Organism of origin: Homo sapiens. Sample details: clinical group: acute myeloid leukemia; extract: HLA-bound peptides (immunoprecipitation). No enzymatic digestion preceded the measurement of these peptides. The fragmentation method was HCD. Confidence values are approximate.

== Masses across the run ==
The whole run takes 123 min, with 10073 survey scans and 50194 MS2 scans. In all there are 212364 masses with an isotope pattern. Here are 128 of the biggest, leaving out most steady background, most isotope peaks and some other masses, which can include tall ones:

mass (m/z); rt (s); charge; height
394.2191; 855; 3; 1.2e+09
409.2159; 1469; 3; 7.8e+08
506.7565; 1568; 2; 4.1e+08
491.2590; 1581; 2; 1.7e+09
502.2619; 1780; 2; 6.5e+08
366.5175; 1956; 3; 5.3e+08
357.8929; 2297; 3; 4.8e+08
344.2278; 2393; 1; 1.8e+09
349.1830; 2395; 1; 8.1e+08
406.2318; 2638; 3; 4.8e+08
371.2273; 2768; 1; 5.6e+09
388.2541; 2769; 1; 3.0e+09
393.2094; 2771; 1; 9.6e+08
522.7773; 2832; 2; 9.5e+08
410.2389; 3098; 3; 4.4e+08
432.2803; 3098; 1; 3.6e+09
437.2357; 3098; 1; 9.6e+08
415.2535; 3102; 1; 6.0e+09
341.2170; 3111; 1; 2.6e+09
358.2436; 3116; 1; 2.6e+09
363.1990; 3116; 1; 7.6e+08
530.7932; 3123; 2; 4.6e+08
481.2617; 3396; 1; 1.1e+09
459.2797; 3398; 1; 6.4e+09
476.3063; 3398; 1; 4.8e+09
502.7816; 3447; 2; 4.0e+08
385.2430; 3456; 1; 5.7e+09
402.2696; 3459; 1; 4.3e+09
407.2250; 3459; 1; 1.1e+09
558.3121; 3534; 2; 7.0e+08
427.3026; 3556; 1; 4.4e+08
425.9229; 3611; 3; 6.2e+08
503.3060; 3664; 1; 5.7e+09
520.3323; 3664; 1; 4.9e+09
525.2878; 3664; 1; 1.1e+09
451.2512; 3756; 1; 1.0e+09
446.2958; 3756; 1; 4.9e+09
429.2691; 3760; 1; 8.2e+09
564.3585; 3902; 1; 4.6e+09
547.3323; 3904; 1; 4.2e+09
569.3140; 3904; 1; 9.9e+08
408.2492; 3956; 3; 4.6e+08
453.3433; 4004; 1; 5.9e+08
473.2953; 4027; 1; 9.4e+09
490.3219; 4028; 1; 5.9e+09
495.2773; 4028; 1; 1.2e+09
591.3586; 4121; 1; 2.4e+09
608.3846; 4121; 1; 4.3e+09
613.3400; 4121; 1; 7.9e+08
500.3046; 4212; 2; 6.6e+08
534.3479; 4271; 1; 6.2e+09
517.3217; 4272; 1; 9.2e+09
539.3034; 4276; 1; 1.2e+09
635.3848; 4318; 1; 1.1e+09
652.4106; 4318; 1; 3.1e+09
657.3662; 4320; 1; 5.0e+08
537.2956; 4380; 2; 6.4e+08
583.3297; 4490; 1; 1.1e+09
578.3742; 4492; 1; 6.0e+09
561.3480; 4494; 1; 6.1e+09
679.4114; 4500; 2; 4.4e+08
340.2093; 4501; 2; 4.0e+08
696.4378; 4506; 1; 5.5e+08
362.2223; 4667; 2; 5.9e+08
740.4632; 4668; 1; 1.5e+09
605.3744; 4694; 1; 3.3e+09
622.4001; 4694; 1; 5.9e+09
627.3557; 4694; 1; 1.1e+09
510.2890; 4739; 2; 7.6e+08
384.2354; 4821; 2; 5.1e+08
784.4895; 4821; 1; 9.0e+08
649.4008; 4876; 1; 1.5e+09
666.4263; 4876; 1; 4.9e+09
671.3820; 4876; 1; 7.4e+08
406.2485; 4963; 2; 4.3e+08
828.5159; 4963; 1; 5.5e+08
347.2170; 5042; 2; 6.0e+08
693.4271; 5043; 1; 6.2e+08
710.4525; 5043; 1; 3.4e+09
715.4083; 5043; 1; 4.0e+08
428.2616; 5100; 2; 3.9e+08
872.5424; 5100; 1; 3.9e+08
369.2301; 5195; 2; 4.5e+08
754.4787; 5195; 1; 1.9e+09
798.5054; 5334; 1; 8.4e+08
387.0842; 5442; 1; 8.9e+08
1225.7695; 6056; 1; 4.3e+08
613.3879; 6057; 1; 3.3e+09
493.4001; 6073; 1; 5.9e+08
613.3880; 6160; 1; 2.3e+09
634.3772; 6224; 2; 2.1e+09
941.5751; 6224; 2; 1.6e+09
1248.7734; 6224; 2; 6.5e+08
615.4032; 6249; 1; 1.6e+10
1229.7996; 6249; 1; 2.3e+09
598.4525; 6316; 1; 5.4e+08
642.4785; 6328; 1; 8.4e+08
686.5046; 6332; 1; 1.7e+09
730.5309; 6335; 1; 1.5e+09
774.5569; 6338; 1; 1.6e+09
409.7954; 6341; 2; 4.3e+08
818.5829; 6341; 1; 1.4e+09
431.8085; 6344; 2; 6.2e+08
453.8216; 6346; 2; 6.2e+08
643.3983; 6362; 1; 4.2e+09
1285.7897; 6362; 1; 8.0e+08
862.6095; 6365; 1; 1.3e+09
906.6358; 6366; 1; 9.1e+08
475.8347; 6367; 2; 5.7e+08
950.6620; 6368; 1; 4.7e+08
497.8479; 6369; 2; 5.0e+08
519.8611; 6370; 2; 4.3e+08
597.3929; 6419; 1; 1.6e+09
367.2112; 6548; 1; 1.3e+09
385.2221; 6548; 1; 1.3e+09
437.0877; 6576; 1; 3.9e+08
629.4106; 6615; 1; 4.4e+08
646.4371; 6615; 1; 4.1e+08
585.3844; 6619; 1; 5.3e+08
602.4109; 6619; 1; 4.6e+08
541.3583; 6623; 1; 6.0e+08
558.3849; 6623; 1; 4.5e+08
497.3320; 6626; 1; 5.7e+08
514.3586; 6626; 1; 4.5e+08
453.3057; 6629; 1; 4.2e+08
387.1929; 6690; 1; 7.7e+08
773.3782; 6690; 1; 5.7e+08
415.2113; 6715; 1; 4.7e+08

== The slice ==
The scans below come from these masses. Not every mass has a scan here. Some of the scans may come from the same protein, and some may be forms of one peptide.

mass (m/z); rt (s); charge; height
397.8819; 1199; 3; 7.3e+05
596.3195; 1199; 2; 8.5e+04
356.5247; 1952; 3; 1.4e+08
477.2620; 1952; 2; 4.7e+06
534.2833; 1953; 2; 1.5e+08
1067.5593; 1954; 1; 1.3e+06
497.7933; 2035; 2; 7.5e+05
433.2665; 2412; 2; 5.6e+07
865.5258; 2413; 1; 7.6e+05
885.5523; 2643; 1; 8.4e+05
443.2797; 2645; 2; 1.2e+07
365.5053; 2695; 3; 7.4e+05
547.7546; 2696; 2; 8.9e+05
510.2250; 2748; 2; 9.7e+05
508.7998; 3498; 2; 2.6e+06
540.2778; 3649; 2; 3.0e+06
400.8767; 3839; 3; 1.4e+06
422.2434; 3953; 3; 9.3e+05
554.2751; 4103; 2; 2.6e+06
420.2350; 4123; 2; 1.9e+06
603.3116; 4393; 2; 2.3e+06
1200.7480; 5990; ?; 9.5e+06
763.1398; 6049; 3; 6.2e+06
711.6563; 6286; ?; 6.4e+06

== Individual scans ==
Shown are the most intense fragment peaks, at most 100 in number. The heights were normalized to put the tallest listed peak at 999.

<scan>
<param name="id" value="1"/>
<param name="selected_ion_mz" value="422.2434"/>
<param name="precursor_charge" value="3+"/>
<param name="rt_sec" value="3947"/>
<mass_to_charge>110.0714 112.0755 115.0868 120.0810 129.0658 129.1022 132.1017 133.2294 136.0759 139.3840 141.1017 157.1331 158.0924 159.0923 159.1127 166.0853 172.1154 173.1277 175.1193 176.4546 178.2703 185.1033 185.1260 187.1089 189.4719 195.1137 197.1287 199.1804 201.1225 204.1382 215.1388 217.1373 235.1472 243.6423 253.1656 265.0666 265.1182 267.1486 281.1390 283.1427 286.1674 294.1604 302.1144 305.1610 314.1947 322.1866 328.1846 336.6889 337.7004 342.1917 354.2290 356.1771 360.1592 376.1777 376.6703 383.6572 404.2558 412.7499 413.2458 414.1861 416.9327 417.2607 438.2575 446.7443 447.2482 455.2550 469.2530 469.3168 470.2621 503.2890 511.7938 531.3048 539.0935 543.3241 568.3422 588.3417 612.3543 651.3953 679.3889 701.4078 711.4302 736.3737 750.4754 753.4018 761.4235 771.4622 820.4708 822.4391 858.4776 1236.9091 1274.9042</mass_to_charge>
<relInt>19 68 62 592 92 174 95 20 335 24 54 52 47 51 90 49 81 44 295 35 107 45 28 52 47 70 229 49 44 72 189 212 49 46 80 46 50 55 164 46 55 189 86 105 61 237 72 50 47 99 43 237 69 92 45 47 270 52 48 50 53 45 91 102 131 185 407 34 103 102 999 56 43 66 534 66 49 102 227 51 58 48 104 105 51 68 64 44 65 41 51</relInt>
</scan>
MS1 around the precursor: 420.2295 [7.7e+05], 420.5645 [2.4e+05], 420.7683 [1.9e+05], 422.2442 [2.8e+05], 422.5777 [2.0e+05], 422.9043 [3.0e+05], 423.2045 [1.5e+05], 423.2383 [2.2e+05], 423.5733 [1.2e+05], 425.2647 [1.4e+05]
Fragment annotation: 175.1193 y1 +R; 322.1866 y2 +F; 469.2530 y3 +F; 753.4018 y6 +GQV; 455.2550 y7++ +R; 511.7938 y8++ +I; 568.3422 y9++ +I; 158.0924 y1-NH3; 305.1610 y2-NH3; 736.3737 y6-NH3; 446.7443 y7-NH3++; 503.2890 y8-NH3++; 679.3889 b6-H2O; 215.1388 a2; 120.0810 imm. F
Assignment: EIIRGQVFFR (0.99)

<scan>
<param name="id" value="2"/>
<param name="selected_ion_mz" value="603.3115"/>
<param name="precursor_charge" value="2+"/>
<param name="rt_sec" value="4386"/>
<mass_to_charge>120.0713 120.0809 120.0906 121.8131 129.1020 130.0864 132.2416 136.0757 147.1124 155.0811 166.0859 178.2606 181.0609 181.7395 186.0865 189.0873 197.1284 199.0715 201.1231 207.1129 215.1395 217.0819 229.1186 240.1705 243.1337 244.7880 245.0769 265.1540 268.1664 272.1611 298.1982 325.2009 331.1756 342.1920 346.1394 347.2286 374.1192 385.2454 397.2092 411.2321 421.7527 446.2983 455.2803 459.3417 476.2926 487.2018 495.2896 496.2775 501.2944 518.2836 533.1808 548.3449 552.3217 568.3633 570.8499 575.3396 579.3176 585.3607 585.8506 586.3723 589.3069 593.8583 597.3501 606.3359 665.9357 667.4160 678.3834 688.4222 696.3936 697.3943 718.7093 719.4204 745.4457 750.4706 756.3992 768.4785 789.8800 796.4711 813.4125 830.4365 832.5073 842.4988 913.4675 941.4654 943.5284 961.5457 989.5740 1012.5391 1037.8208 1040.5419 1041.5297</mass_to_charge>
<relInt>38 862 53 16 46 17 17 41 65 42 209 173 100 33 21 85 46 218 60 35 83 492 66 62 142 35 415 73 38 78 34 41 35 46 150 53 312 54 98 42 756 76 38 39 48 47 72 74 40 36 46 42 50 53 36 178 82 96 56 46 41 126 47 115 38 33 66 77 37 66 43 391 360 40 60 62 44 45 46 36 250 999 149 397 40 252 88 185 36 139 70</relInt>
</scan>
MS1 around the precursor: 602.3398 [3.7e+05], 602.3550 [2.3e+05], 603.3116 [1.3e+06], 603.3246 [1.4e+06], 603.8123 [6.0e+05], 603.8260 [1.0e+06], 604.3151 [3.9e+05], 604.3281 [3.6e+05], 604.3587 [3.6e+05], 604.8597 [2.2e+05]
Fragment annotation: 166.0859 y1 +F; 265.1540 y2 +V; 606.3359 y5 +RGQ; 719.4204 y6 +I; 832.5073 y7 +I; 961.5457 y8 +E; 245.0769 b2 +DE; 374.1192 b3 +E; 487.2018 b4 +I; 756.3992 b6 +IR; 813.4125 b7 +G; 941.4654 b8 +Q; 1040.5419 b9 +V; 589.3069 y5-NH3; 943.5284 y8-H2O; 217.0819 a2; 913.4675 a8; 1012.5391 a9; 120.0809 imm. F
Assignment: DEEIIRGQVF (0.99)

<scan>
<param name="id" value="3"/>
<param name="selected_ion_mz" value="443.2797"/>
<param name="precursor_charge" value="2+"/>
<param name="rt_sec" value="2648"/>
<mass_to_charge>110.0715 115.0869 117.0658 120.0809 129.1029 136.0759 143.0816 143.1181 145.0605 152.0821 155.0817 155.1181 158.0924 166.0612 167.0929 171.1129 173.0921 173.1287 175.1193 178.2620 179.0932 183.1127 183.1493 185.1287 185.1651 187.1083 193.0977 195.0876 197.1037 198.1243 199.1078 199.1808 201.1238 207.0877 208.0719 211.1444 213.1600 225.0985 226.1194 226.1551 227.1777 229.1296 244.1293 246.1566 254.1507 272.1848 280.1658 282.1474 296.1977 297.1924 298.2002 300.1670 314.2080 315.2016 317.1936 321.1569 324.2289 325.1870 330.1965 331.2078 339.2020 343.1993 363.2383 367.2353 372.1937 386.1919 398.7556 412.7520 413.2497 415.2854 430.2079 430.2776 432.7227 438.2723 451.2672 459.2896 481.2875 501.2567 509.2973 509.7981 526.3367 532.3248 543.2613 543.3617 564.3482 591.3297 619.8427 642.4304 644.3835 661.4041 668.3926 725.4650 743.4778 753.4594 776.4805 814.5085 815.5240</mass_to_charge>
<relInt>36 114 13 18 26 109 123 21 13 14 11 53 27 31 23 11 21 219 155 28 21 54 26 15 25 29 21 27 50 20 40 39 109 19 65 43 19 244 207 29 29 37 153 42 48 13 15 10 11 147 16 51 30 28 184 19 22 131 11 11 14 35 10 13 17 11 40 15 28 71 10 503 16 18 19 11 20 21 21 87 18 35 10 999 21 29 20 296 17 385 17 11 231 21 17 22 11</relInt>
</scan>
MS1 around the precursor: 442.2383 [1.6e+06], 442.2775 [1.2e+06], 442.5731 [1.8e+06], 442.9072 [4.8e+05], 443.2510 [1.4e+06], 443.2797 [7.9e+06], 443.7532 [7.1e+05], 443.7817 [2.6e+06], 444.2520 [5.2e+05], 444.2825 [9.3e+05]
Fragment annotation: 175.1193 y1 +R; 246.1566 y2 +A; 317.1936 y3 +A; 430.2776 y4 +I; 543.3617 y5 +I; 272.1848 y5++; 642.4304 y6 +V; 743.4778 y7 +T; 814.5085 y8 +A; 143.0816 b2 +AA; 244.1293 b3 +T; 343.1993 b4 +V; 158.0924 y1-NH3; 229.1296 y2-NH3; 300.1670 y3-NH3; 413.2497 y4-NH3; 526.3367 y5-NH3; 725.4650 y7-H2O; 363.2383 y7-H2O++; 398.7556 y8-H2O++; 226.1194 b3-H2O; 325.1870 b4-H2O; 438.2723 b5-H2O; 115.0869 a2; 315.2016 a4; 155.0817 internal AT-H2O; 173.0921 internal AT; 173.1287 internal TV-CO; 183.1127 internal TV-H2O; 185.1287 internal IA; 185.1651 internal VI-CO; 199.1808 internal II-CO; 201.1238 internal TV; 213.1600 internal VI; 227.1777 internal II; 296.1977 internal TVI-H2O; 314.2080 internal TVI
Assignment: AATVIIAAR (0.99)

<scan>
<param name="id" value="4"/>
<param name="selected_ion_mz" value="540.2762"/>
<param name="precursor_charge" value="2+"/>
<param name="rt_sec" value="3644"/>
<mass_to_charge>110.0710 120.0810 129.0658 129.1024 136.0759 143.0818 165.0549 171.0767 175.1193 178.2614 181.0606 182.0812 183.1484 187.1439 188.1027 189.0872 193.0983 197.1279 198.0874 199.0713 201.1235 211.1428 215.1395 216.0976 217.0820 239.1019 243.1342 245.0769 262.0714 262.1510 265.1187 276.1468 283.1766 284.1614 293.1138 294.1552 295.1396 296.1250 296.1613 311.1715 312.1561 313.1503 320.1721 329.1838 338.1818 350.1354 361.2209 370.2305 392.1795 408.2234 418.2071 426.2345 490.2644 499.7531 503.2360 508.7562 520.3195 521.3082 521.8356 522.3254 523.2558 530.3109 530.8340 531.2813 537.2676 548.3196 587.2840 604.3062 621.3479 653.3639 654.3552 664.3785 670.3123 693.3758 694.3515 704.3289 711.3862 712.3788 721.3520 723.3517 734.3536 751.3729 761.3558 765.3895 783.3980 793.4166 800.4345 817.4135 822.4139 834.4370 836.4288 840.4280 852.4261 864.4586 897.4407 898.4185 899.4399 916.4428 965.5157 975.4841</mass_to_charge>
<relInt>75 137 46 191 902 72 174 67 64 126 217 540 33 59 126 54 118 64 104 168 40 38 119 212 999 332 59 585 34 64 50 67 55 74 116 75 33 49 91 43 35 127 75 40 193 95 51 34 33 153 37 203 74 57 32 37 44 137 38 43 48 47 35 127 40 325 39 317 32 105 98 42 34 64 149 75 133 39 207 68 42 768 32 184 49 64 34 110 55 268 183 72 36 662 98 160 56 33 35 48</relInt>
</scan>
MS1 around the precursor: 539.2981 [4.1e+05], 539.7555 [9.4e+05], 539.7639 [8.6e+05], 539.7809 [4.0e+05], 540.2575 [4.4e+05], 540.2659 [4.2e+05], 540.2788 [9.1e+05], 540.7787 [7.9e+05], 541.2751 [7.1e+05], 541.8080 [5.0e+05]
Fragment annotation: 175.1193 y1 +R; 262.1510 y2 +S; 361.2209 y3 +V; 490.2644 y4 +E; 604.3062 y5 +N; 751.3729 y6 +F; 864.4586 y7 +L; 965.5157 y8 +T; 216.0976 b2 +NT; 329.1838 b3 +L; 587.2840 y5-NH3; 734.3536 y6-NH3; 198.0874 b2-H2O; 199.0713 b2-NH3; 311.1715 b3-H2O; 312.1561 b3-NH3; 188.1027 a2; 531.2813 p-H2O++; 120.0810 imm. F
Assignment: NTLFNEVSR (0.99)

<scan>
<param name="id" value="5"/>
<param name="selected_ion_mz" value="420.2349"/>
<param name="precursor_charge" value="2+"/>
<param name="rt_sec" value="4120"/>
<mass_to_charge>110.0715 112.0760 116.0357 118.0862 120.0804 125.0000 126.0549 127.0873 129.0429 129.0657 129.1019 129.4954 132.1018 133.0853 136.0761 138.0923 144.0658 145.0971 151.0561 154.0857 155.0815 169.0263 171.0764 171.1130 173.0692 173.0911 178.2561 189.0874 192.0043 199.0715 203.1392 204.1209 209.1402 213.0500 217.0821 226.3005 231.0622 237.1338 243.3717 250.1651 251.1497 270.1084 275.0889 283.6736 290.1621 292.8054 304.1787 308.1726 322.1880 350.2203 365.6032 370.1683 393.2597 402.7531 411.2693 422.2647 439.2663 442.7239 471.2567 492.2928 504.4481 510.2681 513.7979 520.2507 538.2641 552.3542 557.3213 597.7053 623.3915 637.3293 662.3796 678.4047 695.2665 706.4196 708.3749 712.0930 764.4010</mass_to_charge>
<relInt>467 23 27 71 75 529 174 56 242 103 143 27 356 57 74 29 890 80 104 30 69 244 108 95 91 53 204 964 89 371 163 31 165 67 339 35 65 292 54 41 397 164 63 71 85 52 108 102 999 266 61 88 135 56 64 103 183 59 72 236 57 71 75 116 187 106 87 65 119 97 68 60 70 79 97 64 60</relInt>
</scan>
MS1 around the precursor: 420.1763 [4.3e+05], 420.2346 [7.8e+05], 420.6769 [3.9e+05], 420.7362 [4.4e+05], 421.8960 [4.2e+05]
Fragment annotation: 132.1018 y1 +L; 203.1392 y2 +A; 439.2663 y4 +HV; 552.3542 y5 +L; 623.3915 y6 +A; 217.0821 b2 +DT; 538.2641 b5 +ALH; 637.3293 b6 +V; 708.3749 b7 +A; 706.4196 y7-H2O; 199.0715 b2-H2O; 270.1084 b3-H2O; 520.2507 b5-H2O; 189.0874 a2; 510.2681 a5; 308.1726 internal HVA; 322.1880 internal ALH; 350.2203 internal LHV; 110.0715 imm. H
Assignment: DTALHVAL (0.99)

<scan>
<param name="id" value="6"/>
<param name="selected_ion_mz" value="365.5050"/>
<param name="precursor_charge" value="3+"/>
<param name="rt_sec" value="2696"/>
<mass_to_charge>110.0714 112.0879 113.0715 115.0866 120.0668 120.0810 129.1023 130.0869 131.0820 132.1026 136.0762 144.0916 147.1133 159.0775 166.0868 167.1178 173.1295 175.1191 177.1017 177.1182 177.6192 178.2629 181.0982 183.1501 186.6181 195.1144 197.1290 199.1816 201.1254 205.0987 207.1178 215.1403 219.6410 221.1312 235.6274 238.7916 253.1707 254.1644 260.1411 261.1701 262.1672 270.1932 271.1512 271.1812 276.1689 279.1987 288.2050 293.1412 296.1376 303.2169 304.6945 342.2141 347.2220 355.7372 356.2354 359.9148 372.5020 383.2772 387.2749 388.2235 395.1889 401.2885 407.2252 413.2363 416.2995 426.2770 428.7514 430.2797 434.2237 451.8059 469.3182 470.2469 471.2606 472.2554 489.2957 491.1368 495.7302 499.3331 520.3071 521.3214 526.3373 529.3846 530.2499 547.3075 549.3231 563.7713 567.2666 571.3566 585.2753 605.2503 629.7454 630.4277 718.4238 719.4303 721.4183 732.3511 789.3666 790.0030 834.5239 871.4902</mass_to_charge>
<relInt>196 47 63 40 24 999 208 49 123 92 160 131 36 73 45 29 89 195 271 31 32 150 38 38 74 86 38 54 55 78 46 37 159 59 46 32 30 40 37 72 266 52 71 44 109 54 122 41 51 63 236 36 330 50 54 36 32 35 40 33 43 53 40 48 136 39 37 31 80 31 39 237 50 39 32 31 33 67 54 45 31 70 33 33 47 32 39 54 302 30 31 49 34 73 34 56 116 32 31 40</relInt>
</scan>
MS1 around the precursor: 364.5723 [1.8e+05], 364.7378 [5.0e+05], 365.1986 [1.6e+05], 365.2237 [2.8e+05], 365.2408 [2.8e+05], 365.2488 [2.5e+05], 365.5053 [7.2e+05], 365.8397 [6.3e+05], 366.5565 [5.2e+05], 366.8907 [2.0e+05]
Fragment annotation: 175.1191 y1 +R; 276.1689 y2 +T; 207.1178 y3++ +H; 470.2469 y4 +G; 235.6274 y4++; 585.2753 y5 +D; 293.1412 y5++; 732.3511 y6 +F; 789.3666 y7 +G; 395.1889 y7++; 159.0775 b2 +GT; 567.2666 y5-H2O; 131.0820 a2; 296.1376 internal GHT; 110.0714 imm. H; 112.0879 imm. R-NH3; 120.0810 imm. F
Assignment: GTFGFDGHTR (0.99)

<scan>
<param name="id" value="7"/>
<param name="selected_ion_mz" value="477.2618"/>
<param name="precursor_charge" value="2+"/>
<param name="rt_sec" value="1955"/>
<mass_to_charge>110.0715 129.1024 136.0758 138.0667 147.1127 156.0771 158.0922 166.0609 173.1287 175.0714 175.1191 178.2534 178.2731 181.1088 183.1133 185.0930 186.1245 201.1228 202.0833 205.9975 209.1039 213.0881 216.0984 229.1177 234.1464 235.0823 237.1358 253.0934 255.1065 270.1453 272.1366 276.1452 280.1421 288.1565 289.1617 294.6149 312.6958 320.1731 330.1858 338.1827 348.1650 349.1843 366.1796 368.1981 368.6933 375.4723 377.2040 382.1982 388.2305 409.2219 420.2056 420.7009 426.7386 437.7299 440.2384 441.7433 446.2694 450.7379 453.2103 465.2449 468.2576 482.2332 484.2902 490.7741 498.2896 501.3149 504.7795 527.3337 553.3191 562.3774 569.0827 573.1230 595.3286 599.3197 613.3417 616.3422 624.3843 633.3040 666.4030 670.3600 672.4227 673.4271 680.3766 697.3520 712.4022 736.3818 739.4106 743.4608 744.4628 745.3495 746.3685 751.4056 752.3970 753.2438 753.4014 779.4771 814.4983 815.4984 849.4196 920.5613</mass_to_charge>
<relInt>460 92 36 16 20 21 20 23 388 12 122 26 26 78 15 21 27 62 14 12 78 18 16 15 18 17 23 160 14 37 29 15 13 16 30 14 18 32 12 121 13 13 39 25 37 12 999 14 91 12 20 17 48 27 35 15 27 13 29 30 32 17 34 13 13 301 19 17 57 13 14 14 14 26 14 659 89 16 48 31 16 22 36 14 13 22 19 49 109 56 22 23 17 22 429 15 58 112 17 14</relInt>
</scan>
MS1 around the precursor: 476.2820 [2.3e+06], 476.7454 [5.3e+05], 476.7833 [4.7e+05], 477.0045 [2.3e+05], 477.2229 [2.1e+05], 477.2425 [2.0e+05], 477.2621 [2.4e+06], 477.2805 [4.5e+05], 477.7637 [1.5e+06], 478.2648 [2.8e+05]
Fragment annotation: 175.1191 y1 +R; 289.1617 y2 +N; 388.2305 y3 +V; 501.3149 y4 +I; 616.3422 y5 +D; 753.4014 y6 +H; 377.2040 y6++; 426.7386 y7++ +V; 201.1228 b2 +TV; 338.1827 b3 +H; 453.2103 b4 +D; 158.0922 y1-NH3; 272.1366 y2-NH3; 484.2902 y4-NH3; 599.3197 y5-NH3; 736.3818 y6-NH3; 368.1981 y6-H2O++; 368.6933 y6-NH3++; 183.1133 b2-H2O; 320.1731 b3-H2O; 173.1287 a2; 468.2576 p-H2O++; 229.1177 internal DI; 237.1358 internal VH; 253.0934 internal HD; 366.1796 internal HDI; 465.2449 internal VHDI; 110.0715 imm. H
Assignment: TVHDIVNR (0.99)

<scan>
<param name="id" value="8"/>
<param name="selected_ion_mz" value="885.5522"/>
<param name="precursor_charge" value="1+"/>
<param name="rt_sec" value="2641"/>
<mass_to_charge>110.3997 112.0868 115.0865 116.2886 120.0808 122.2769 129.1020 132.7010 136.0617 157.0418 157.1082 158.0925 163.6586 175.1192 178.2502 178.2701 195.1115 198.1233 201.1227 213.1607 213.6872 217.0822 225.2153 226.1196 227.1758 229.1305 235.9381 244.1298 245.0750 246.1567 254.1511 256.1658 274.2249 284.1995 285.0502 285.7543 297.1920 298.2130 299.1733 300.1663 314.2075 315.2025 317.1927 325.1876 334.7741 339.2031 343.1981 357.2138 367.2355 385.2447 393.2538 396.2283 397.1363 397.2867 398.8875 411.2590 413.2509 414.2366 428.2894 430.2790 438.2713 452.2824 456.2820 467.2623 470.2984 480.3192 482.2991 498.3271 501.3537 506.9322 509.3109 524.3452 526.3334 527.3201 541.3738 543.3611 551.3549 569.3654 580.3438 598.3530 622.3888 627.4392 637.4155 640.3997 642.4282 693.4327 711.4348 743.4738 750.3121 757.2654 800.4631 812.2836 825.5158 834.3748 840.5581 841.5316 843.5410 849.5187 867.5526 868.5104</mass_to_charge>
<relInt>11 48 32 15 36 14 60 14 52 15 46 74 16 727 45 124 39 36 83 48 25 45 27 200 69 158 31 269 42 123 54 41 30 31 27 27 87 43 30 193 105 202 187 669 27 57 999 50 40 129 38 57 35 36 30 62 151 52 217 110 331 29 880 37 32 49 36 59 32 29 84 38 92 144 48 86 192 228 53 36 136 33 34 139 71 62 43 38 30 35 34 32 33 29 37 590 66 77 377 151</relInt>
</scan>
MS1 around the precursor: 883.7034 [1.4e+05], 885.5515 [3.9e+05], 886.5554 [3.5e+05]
The same neutral mass as scan 3, in a different charge state and at about the same time. The peaks in common include scan 3's b4, y1, y2, y3, y4, y5, y6 and y7.
Fragment annotation: 175.1192 y1 +R; 246.1567 y2 +A; 317.1927 y3 +A; 430.2790 y4 +I; 543.3611 y5 +I; 642.4282 y6 +V; 743.4738 y7 +T; 244.1298 b3 +AAT; 343.1981 b4 +V; 456.2820 b5 +I; 569.3654 b6 +I; 640.3997 b7 +A; 711.4348 b8 +A; 157.1082 y1-H2O; 413.2509 y4-NH3; 526.3334 y5-NH3; 325.1876 b4-H2O; 438.2713 b5-H2O; 551.3549 b6-H2O; 622.3888 b7-H2O; 693.4327 b8-H2O; 115.0865 a2; 315.2025 a4; 428.2894 a5; 541.3738 a6; 867.5526 p-H2O; 201.1227 internal TV; 213.1607 internal VI; 227.1758 internal II; 256.1658 internal IAA; 298.2130 internal IIA; 314.2075 internal TVI; 385.2447 internal ATVI; 112.0868 imm. R-NH3
Assignment: AATVIIAAR (0.99)

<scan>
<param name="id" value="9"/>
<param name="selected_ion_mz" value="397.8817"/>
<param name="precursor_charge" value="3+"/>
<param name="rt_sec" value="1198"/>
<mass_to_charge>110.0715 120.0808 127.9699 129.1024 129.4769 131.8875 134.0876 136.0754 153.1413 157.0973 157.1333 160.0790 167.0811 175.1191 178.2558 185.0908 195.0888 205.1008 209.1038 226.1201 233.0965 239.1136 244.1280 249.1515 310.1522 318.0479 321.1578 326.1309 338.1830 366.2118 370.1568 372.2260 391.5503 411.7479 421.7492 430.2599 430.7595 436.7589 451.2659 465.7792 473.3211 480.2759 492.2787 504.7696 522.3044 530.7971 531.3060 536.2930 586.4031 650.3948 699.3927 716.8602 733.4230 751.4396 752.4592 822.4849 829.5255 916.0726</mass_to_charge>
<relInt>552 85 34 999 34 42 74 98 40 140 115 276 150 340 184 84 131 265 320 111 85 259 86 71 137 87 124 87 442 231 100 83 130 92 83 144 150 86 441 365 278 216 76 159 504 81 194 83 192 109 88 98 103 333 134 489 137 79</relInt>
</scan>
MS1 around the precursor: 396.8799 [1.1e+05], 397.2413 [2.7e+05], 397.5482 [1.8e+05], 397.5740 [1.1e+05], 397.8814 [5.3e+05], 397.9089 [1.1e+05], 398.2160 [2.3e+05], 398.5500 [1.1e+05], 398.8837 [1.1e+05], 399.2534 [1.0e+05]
Fragment annotation: 175.1191 y1 +R; 338.1830 y2 +Y; 451.2659 y3 +I; 522.3044 y4 +A; 650.3948 y5 +K; 751.4396 y6 +T; 822.4849 y7 +A; 411.7479 y7++; 480.2759 y8++ +H; 530.7971 y9++ +T; 233.0965 b2 +MT; 370.1568 b3 +H; 321.1578 y2-NH3; 205.1008 a2; 209.1038 internal HA; 239.1136 internal TH; 310.1522 internal THA; 372.2260 internal ATKA; 110.0715 imm. H; 136.0754 imm. Y
Assignment: MTHATKAIYR (0.99)

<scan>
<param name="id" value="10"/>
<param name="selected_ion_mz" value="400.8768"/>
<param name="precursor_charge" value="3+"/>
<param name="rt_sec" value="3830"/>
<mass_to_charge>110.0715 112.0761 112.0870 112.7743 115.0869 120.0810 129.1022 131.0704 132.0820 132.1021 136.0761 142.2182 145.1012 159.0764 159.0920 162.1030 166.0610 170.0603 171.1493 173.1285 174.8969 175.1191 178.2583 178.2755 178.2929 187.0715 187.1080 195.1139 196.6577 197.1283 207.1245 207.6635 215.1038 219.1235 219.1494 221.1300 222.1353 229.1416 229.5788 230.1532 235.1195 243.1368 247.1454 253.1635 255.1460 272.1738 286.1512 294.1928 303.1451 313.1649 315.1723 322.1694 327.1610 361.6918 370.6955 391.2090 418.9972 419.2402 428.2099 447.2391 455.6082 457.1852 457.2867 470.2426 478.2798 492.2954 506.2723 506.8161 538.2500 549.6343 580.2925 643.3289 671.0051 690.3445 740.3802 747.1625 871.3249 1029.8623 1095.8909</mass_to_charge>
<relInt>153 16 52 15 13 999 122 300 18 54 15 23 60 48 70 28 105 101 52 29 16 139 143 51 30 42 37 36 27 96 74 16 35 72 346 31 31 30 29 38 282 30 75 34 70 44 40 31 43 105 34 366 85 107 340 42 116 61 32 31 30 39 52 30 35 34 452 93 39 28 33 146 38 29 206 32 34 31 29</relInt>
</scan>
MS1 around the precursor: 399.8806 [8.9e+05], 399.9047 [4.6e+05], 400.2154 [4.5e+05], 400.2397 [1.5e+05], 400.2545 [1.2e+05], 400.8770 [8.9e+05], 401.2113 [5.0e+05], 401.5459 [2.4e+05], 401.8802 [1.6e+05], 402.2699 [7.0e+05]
Fragment annotation: 175.1191 y1 +R; 272.1738 y2 +P; 419.2402 y3 +F; 506.2723 y4 +S; 643.3289 y5 +H; 322.1694 y5++; 740.3802 y6 +P; 370.6955 y6++; 428.2099 y7++ +D; 247.1454 b2 +FV; 255.1460 y2-NH3; 313.1649 y5-H2O++; 361.6918 y6-H2O++; 219.1494 a2; 187.1080 internal VD-CO; 207.1245 internal PH-CO; 215.1038 internal VD; 235.1195 internal PH; 110.0715 imm. H; 112.0870 imm. R-NH3; 120.0810 imm. F
Assignment: FVVDPHSFPR (0.99)

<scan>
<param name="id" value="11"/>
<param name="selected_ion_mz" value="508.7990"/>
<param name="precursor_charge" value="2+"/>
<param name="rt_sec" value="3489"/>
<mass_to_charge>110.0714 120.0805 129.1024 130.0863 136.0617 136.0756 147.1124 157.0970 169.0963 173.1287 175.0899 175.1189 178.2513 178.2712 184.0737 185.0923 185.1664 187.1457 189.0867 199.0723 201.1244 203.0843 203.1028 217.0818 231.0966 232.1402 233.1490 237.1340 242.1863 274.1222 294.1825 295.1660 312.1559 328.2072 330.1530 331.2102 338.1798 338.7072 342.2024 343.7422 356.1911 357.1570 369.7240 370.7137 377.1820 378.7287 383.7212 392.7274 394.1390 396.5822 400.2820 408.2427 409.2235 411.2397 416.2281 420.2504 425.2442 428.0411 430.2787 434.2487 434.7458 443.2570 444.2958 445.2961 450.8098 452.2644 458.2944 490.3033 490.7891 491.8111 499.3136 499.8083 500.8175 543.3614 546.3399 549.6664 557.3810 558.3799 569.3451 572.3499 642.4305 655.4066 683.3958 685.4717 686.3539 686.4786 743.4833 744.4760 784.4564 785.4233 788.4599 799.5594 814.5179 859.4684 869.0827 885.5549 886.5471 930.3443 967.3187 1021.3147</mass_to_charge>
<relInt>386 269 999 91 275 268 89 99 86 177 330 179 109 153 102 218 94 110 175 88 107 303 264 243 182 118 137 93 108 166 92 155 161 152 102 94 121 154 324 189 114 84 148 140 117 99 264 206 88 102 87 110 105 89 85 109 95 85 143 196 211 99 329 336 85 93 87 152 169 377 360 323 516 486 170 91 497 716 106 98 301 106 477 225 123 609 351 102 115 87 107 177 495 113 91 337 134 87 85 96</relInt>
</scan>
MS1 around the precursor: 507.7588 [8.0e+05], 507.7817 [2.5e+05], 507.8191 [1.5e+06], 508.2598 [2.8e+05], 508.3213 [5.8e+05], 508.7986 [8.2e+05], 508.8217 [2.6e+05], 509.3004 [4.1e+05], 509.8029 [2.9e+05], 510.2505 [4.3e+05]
Relative to scan 8, this peptide measures about 131.04 Da heavier. Recurring here: that scan's y1, y4, y5, y6 and y7.
Fragment annotation: 175.1189 y1 +R; 430.2787 y4 +IAA; 543.3614 y5 +I; 642.4305 y6 +V; 743.4833 y7 +T; 814.5179 y8 +A; 885.5549 y9 +A; 203.0843 b2 +MA; 274.1222 b3 +A; 357.1570 b4-H2O; 175.0899 a2
Assignment: MAATVIIAAR (0.99)

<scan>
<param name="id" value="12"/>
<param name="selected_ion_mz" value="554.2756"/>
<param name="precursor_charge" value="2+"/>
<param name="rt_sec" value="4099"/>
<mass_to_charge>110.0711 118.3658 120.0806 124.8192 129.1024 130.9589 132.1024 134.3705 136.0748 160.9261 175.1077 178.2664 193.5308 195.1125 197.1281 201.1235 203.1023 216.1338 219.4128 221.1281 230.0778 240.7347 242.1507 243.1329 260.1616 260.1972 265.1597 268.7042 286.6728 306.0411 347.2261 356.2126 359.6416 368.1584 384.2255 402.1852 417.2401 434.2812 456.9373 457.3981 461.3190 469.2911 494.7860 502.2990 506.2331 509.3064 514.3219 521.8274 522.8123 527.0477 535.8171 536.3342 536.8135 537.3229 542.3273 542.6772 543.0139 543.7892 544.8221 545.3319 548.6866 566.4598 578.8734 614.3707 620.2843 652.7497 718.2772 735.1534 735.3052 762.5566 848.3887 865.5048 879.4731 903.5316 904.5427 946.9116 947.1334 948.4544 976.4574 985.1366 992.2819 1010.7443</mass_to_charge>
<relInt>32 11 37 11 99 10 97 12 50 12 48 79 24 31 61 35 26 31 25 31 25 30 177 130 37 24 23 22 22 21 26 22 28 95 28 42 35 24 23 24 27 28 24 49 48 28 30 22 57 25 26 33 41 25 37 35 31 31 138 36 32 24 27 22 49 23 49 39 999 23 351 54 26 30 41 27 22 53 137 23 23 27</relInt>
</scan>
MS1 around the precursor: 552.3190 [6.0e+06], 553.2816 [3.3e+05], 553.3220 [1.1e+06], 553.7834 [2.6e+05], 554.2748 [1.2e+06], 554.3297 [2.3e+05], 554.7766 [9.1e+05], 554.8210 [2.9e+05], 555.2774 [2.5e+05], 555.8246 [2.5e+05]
Fragment annotation: 132.1024 y1 +L; 260.1616 y2 +Q; 506.2331 b4; 620.2843 b5 +N; 735.3052 b6 +D; 368.1584 b6++; 848.3887 b7 +L; 976.4574 b8 +Q; 242.1507 y2-H2O; 243.1329 y2-NH3; 356.2126 y3-NH3; 718.2772 b6-NH3; 359.6416 b6-NH3++; 948.4544 a8; 230.0778 internal DN; 120.0806 imm. F
Assignment: SRFDNDLQL (0.98)

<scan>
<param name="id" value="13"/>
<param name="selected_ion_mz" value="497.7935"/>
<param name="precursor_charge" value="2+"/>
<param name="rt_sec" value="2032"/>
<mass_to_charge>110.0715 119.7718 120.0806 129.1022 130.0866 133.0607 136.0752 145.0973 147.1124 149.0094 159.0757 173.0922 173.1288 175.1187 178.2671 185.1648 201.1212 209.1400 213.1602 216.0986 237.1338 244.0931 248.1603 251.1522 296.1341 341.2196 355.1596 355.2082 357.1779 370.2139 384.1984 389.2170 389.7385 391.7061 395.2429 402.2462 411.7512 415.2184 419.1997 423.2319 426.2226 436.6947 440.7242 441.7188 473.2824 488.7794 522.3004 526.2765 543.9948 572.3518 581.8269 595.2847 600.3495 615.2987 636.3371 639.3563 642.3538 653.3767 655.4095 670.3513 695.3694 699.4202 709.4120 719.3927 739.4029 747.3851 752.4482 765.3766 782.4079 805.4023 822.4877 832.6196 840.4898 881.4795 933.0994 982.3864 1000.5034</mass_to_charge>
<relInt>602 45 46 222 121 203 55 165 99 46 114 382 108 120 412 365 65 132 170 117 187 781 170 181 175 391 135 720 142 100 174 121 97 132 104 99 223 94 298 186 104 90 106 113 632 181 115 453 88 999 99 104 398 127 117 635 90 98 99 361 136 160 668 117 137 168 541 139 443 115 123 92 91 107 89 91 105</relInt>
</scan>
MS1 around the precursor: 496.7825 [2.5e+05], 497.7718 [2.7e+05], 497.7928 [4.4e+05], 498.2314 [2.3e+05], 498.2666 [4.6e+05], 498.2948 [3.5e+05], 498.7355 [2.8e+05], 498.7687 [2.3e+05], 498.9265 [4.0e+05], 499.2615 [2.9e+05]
Fragment annotation: 175.1187 y1 +R; 402.2462 y3 +VQ; 473.2824 y4 +A; 572.3518 y5 +V; 709.4120 y6 +H; 355.2082 y6++; 822.4877 y7 +L; 411.7512 y7++; 173.0922 b2 +TA; 423.2319 b4 +LH; 522.3004 b5 +V; 145.0973 a2; 395.2429 a4; 110.0715 imm. H
Assignment: TALHVAVQR (0.99)

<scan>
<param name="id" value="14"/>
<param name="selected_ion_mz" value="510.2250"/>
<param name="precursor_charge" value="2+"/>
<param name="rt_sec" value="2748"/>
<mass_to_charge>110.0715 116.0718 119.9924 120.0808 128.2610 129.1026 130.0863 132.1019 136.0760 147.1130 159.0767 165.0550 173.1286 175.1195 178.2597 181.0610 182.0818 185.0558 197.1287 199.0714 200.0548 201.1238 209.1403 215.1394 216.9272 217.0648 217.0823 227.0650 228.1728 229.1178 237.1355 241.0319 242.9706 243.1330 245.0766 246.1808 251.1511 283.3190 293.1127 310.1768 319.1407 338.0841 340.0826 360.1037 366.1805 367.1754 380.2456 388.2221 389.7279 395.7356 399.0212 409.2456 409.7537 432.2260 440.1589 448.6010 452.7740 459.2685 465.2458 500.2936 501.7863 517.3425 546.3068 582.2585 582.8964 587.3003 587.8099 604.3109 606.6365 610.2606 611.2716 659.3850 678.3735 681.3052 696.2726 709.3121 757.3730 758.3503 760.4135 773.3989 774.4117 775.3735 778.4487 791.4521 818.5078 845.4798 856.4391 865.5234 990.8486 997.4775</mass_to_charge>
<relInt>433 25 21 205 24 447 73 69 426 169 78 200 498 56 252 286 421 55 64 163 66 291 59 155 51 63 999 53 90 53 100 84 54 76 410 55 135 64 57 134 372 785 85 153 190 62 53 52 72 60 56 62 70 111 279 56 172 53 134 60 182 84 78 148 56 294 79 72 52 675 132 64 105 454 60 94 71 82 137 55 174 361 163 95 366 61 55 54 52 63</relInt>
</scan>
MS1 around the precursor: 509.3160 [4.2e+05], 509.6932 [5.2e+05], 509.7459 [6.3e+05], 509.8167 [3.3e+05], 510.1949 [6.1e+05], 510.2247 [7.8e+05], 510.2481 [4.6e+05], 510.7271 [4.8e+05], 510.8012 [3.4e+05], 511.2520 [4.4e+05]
Fragment annotation: 182.0818 y1 +Y; 319.1407 y2 +H; 432.2260 y3 +L; 604.3109 y5 +TA; 775.3735 y7 +GN; 245.0766 b2 +DE; 758.3503 y7-NH3; 227.0650 b2-H2O; 217.0823 a2; 110.0715 imm. H; 136.0760 imm. Y
Assignment: DEGNTALHY (0.99)

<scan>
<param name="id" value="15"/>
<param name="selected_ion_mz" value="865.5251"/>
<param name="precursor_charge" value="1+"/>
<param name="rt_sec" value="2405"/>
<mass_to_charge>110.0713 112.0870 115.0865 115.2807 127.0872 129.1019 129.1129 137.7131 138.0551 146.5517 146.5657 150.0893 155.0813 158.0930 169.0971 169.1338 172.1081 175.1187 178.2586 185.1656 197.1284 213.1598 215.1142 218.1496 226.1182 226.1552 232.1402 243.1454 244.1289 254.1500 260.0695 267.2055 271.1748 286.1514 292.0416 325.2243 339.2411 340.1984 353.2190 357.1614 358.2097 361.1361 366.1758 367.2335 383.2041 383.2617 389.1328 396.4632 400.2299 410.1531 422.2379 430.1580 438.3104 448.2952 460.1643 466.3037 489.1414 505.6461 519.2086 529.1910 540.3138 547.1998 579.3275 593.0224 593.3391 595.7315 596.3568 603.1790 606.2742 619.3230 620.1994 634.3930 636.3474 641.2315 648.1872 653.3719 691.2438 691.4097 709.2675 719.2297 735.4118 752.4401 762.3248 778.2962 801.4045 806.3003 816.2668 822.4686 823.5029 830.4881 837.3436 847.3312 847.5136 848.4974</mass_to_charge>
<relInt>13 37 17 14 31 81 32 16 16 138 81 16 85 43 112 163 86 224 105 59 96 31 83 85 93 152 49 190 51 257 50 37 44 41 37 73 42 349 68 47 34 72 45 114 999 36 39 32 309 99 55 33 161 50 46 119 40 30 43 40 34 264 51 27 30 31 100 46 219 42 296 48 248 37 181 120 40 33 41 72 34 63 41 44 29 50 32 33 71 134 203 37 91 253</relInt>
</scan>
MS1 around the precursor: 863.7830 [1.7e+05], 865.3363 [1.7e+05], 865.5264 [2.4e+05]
Fragment annotation: 175.1187 y1 +R; 232.1402 y2 +G; 400.2299 y4 +PA; 596.3568 y6 +PV; 653.3719 y7 +G; 752.4401 y8 +V; 213.1598 b2 +LV; 367.2335 b4 +GP; 466.3037 b5 +V; 634.3930 b7 +PA; 691.4097 b8 +G; 383.2041 y4-NH3; 579.3275 y6-NH3; 636.3474 y7-NH3; 735.4118 y8-NH3; 448.2952 b5-H2O; 185.1656 a2; 339.2411 a4; 438.3104 a5; 847.5136 p-H2O; 848.4974 p-NH3; 226.1182 internal PAG; 254.1500 internal VGP; 353.2190 internal VGPV; 422.2379 internal PVPAG; 112.0870 imm. R-NH3; 129.1129 imm. R
Assignment: LVGPVPAGR (0.99)

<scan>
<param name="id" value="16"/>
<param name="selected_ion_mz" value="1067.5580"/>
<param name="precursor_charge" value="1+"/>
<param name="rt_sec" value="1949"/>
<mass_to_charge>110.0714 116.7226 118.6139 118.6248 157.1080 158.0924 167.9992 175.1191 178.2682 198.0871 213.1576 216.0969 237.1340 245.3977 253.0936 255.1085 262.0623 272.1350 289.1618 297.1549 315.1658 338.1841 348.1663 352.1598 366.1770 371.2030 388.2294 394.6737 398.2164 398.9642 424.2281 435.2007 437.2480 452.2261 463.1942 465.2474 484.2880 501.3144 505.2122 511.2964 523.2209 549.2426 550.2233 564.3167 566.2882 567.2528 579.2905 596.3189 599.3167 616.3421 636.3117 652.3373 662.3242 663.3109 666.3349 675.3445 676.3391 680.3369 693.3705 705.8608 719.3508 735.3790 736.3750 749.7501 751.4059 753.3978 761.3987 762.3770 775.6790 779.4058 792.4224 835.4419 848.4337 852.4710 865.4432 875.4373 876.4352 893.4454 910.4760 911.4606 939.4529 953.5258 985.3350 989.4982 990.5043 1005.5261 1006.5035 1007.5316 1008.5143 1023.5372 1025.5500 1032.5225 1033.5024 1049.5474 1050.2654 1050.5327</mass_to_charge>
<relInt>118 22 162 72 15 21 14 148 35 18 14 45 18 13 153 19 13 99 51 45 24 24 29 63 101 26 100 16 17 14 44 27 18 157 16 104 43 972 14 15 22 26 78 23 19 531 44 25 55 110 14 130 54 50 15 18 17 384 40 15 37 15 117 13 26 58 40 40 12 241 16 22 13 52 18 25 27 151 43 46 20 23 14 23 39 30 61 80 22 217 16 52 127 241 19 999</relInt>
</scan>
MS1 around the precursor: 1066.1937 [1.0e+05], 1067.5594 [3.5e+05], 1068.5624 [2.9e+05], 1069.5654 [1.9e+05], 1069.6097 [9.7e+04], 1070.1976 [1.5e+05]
Relative to scan 7, this peptide measures about 114.04 Da heavier. Shared peaks include scan 7's y1, y2, y3, y4, y5 and y6. Shifted by that mass: that scan's b2 to 315.1658 (b3 here), b3 to 452.2261 (b4 here), b4 to 567.2528 (b5 here).
Fragment annotation: 175.1191 y1 +R; 289.1618 y2 +N; 388.2294 y3 +V; 501.3144 y4 +I; 616.3421 y5 +D; 753.3978 y6 +H; 852.4710 y7 +V; 953.5258 y8 +T; 216.0969 b2 +NT; 315.1658 b3 +V; 452.2261 b4 +H; 567.2528 b5 +D; 680.3369 b6 +I; 779.4058 b7 +V; 893.4454 b8 +N; 157.1080 y1-H2O; 484.2880 y4-NH3; 599.3167 y5-NH3; 736.3750 y6-NH3; 835.4419 y7-NH3; 435.2007 b4-NH3; 549.2426 b5-H2O; 550.2233 b5-NH3; 662.3242 b6-H2O; 663.3109 b6-NH3; 761.3987 b7-H2O; 762.3770 b7-NH3; 875.4373 b8-H2O; 424.2281 a4; 652.3373 a6; 751.4059 a7; 1049.5474 p-H2O; 1050.5327 p-NH3; 237.1340 internal VH; 253.0936 internal HD; 338.1841 internal TVH; 352.1598 internal VHD; 366.1770 internal HDI; 465.2474 internal VHDI; 110.0714 imm. H; 876.4352 b8-H2O M+1
Assignment: NTVHDIVNR (0.99)

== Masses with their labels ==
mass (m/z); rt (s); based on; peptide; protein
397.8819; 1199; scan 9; MTHATKAIYR; CPSF3
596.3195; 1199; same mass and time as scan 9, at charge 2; MTHATKAIYR; CPSF3
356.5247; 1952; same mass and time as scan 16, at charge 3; NTVHDIVNR; CPSF3
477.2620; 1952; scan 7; TVHDIVNR; CPSF3
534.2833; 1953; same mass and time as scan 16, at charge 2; NTVHDIVNR; CPSF3
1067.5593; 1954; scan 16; NTVHDIVNR; CPSF3
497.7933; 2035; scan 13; TALHVAVQR; MIB2
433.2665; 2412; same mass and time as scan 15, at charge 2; LVGPVPAGR; ASF1B (or a close relative)
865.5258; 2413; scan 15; LVGPVPAGR; ASF1B (or a close relative)
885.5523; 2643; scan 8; AATVIIAAR; MLC1
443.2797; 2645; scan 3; AATVIIAAR; MLC1
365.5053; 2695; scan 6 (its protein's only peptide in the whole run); GTFGFDGHTR; SLC20A2 (rests on one peptide)
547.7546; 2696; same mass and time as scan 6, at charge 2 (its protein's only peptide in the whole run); GTFGFDGHTR; SLC20A2 (rests on one peptide)
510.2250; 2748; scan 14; DEGNTALHY; MIB2
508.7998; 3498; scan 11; MAATVIIAAR; MLC1
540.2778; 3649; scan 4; NTLFNEVSR; NSMCE4A
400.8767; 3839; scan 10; FVVDPHSFPR; NSMCE4A
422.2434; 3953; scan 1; EIIRGQVFFR; PIM1
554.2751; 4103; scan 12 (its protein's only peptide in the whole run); SRFDNDLQL; ANKRD13A (rests on one peptide)
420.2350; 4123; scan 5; DTALHVAL; MIB2
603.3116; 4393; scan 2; DEEIIRGQVF; PIM1
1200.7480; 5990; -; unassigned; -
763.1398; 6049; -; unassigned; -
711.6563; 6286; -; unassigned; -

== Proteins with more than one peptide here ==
- Scans 1 and 2: 2 peptides of Serine/threonine-protein kinase pim-1 (PIM1, P11309). These scans cover residues 245-256 of its 313 residues.
- Scans 3, 8 and 11: 2 peptides of Membrane protein MLC1 (MLC1, Q15049). These scans cover residues 156-165 of its 377 residues.
- Scans 4 and 10: 2 peptides of Non-structural maintenance of chromosomes element 4 homolog A (NSMCE4A, Q9NXX6). These scans cover residues 118-126 and 291-300 of its 385 residues.
- Scans 5, 13 and 14: 3 peptides of E3 ubiquitin-protein ligase MIB2 (MIB2, Q96AX9). These scans cover residues 496-504, 533-541 and 702-709 of its 955 residues.
- Scans 7, 9 and 16: 3 peptides of Cleavage and polyadenylation specificity factor subunit 3 (CPSF3, Q9UKF6). These scans cover residues 95-104 and 224-232 of its 684 residues.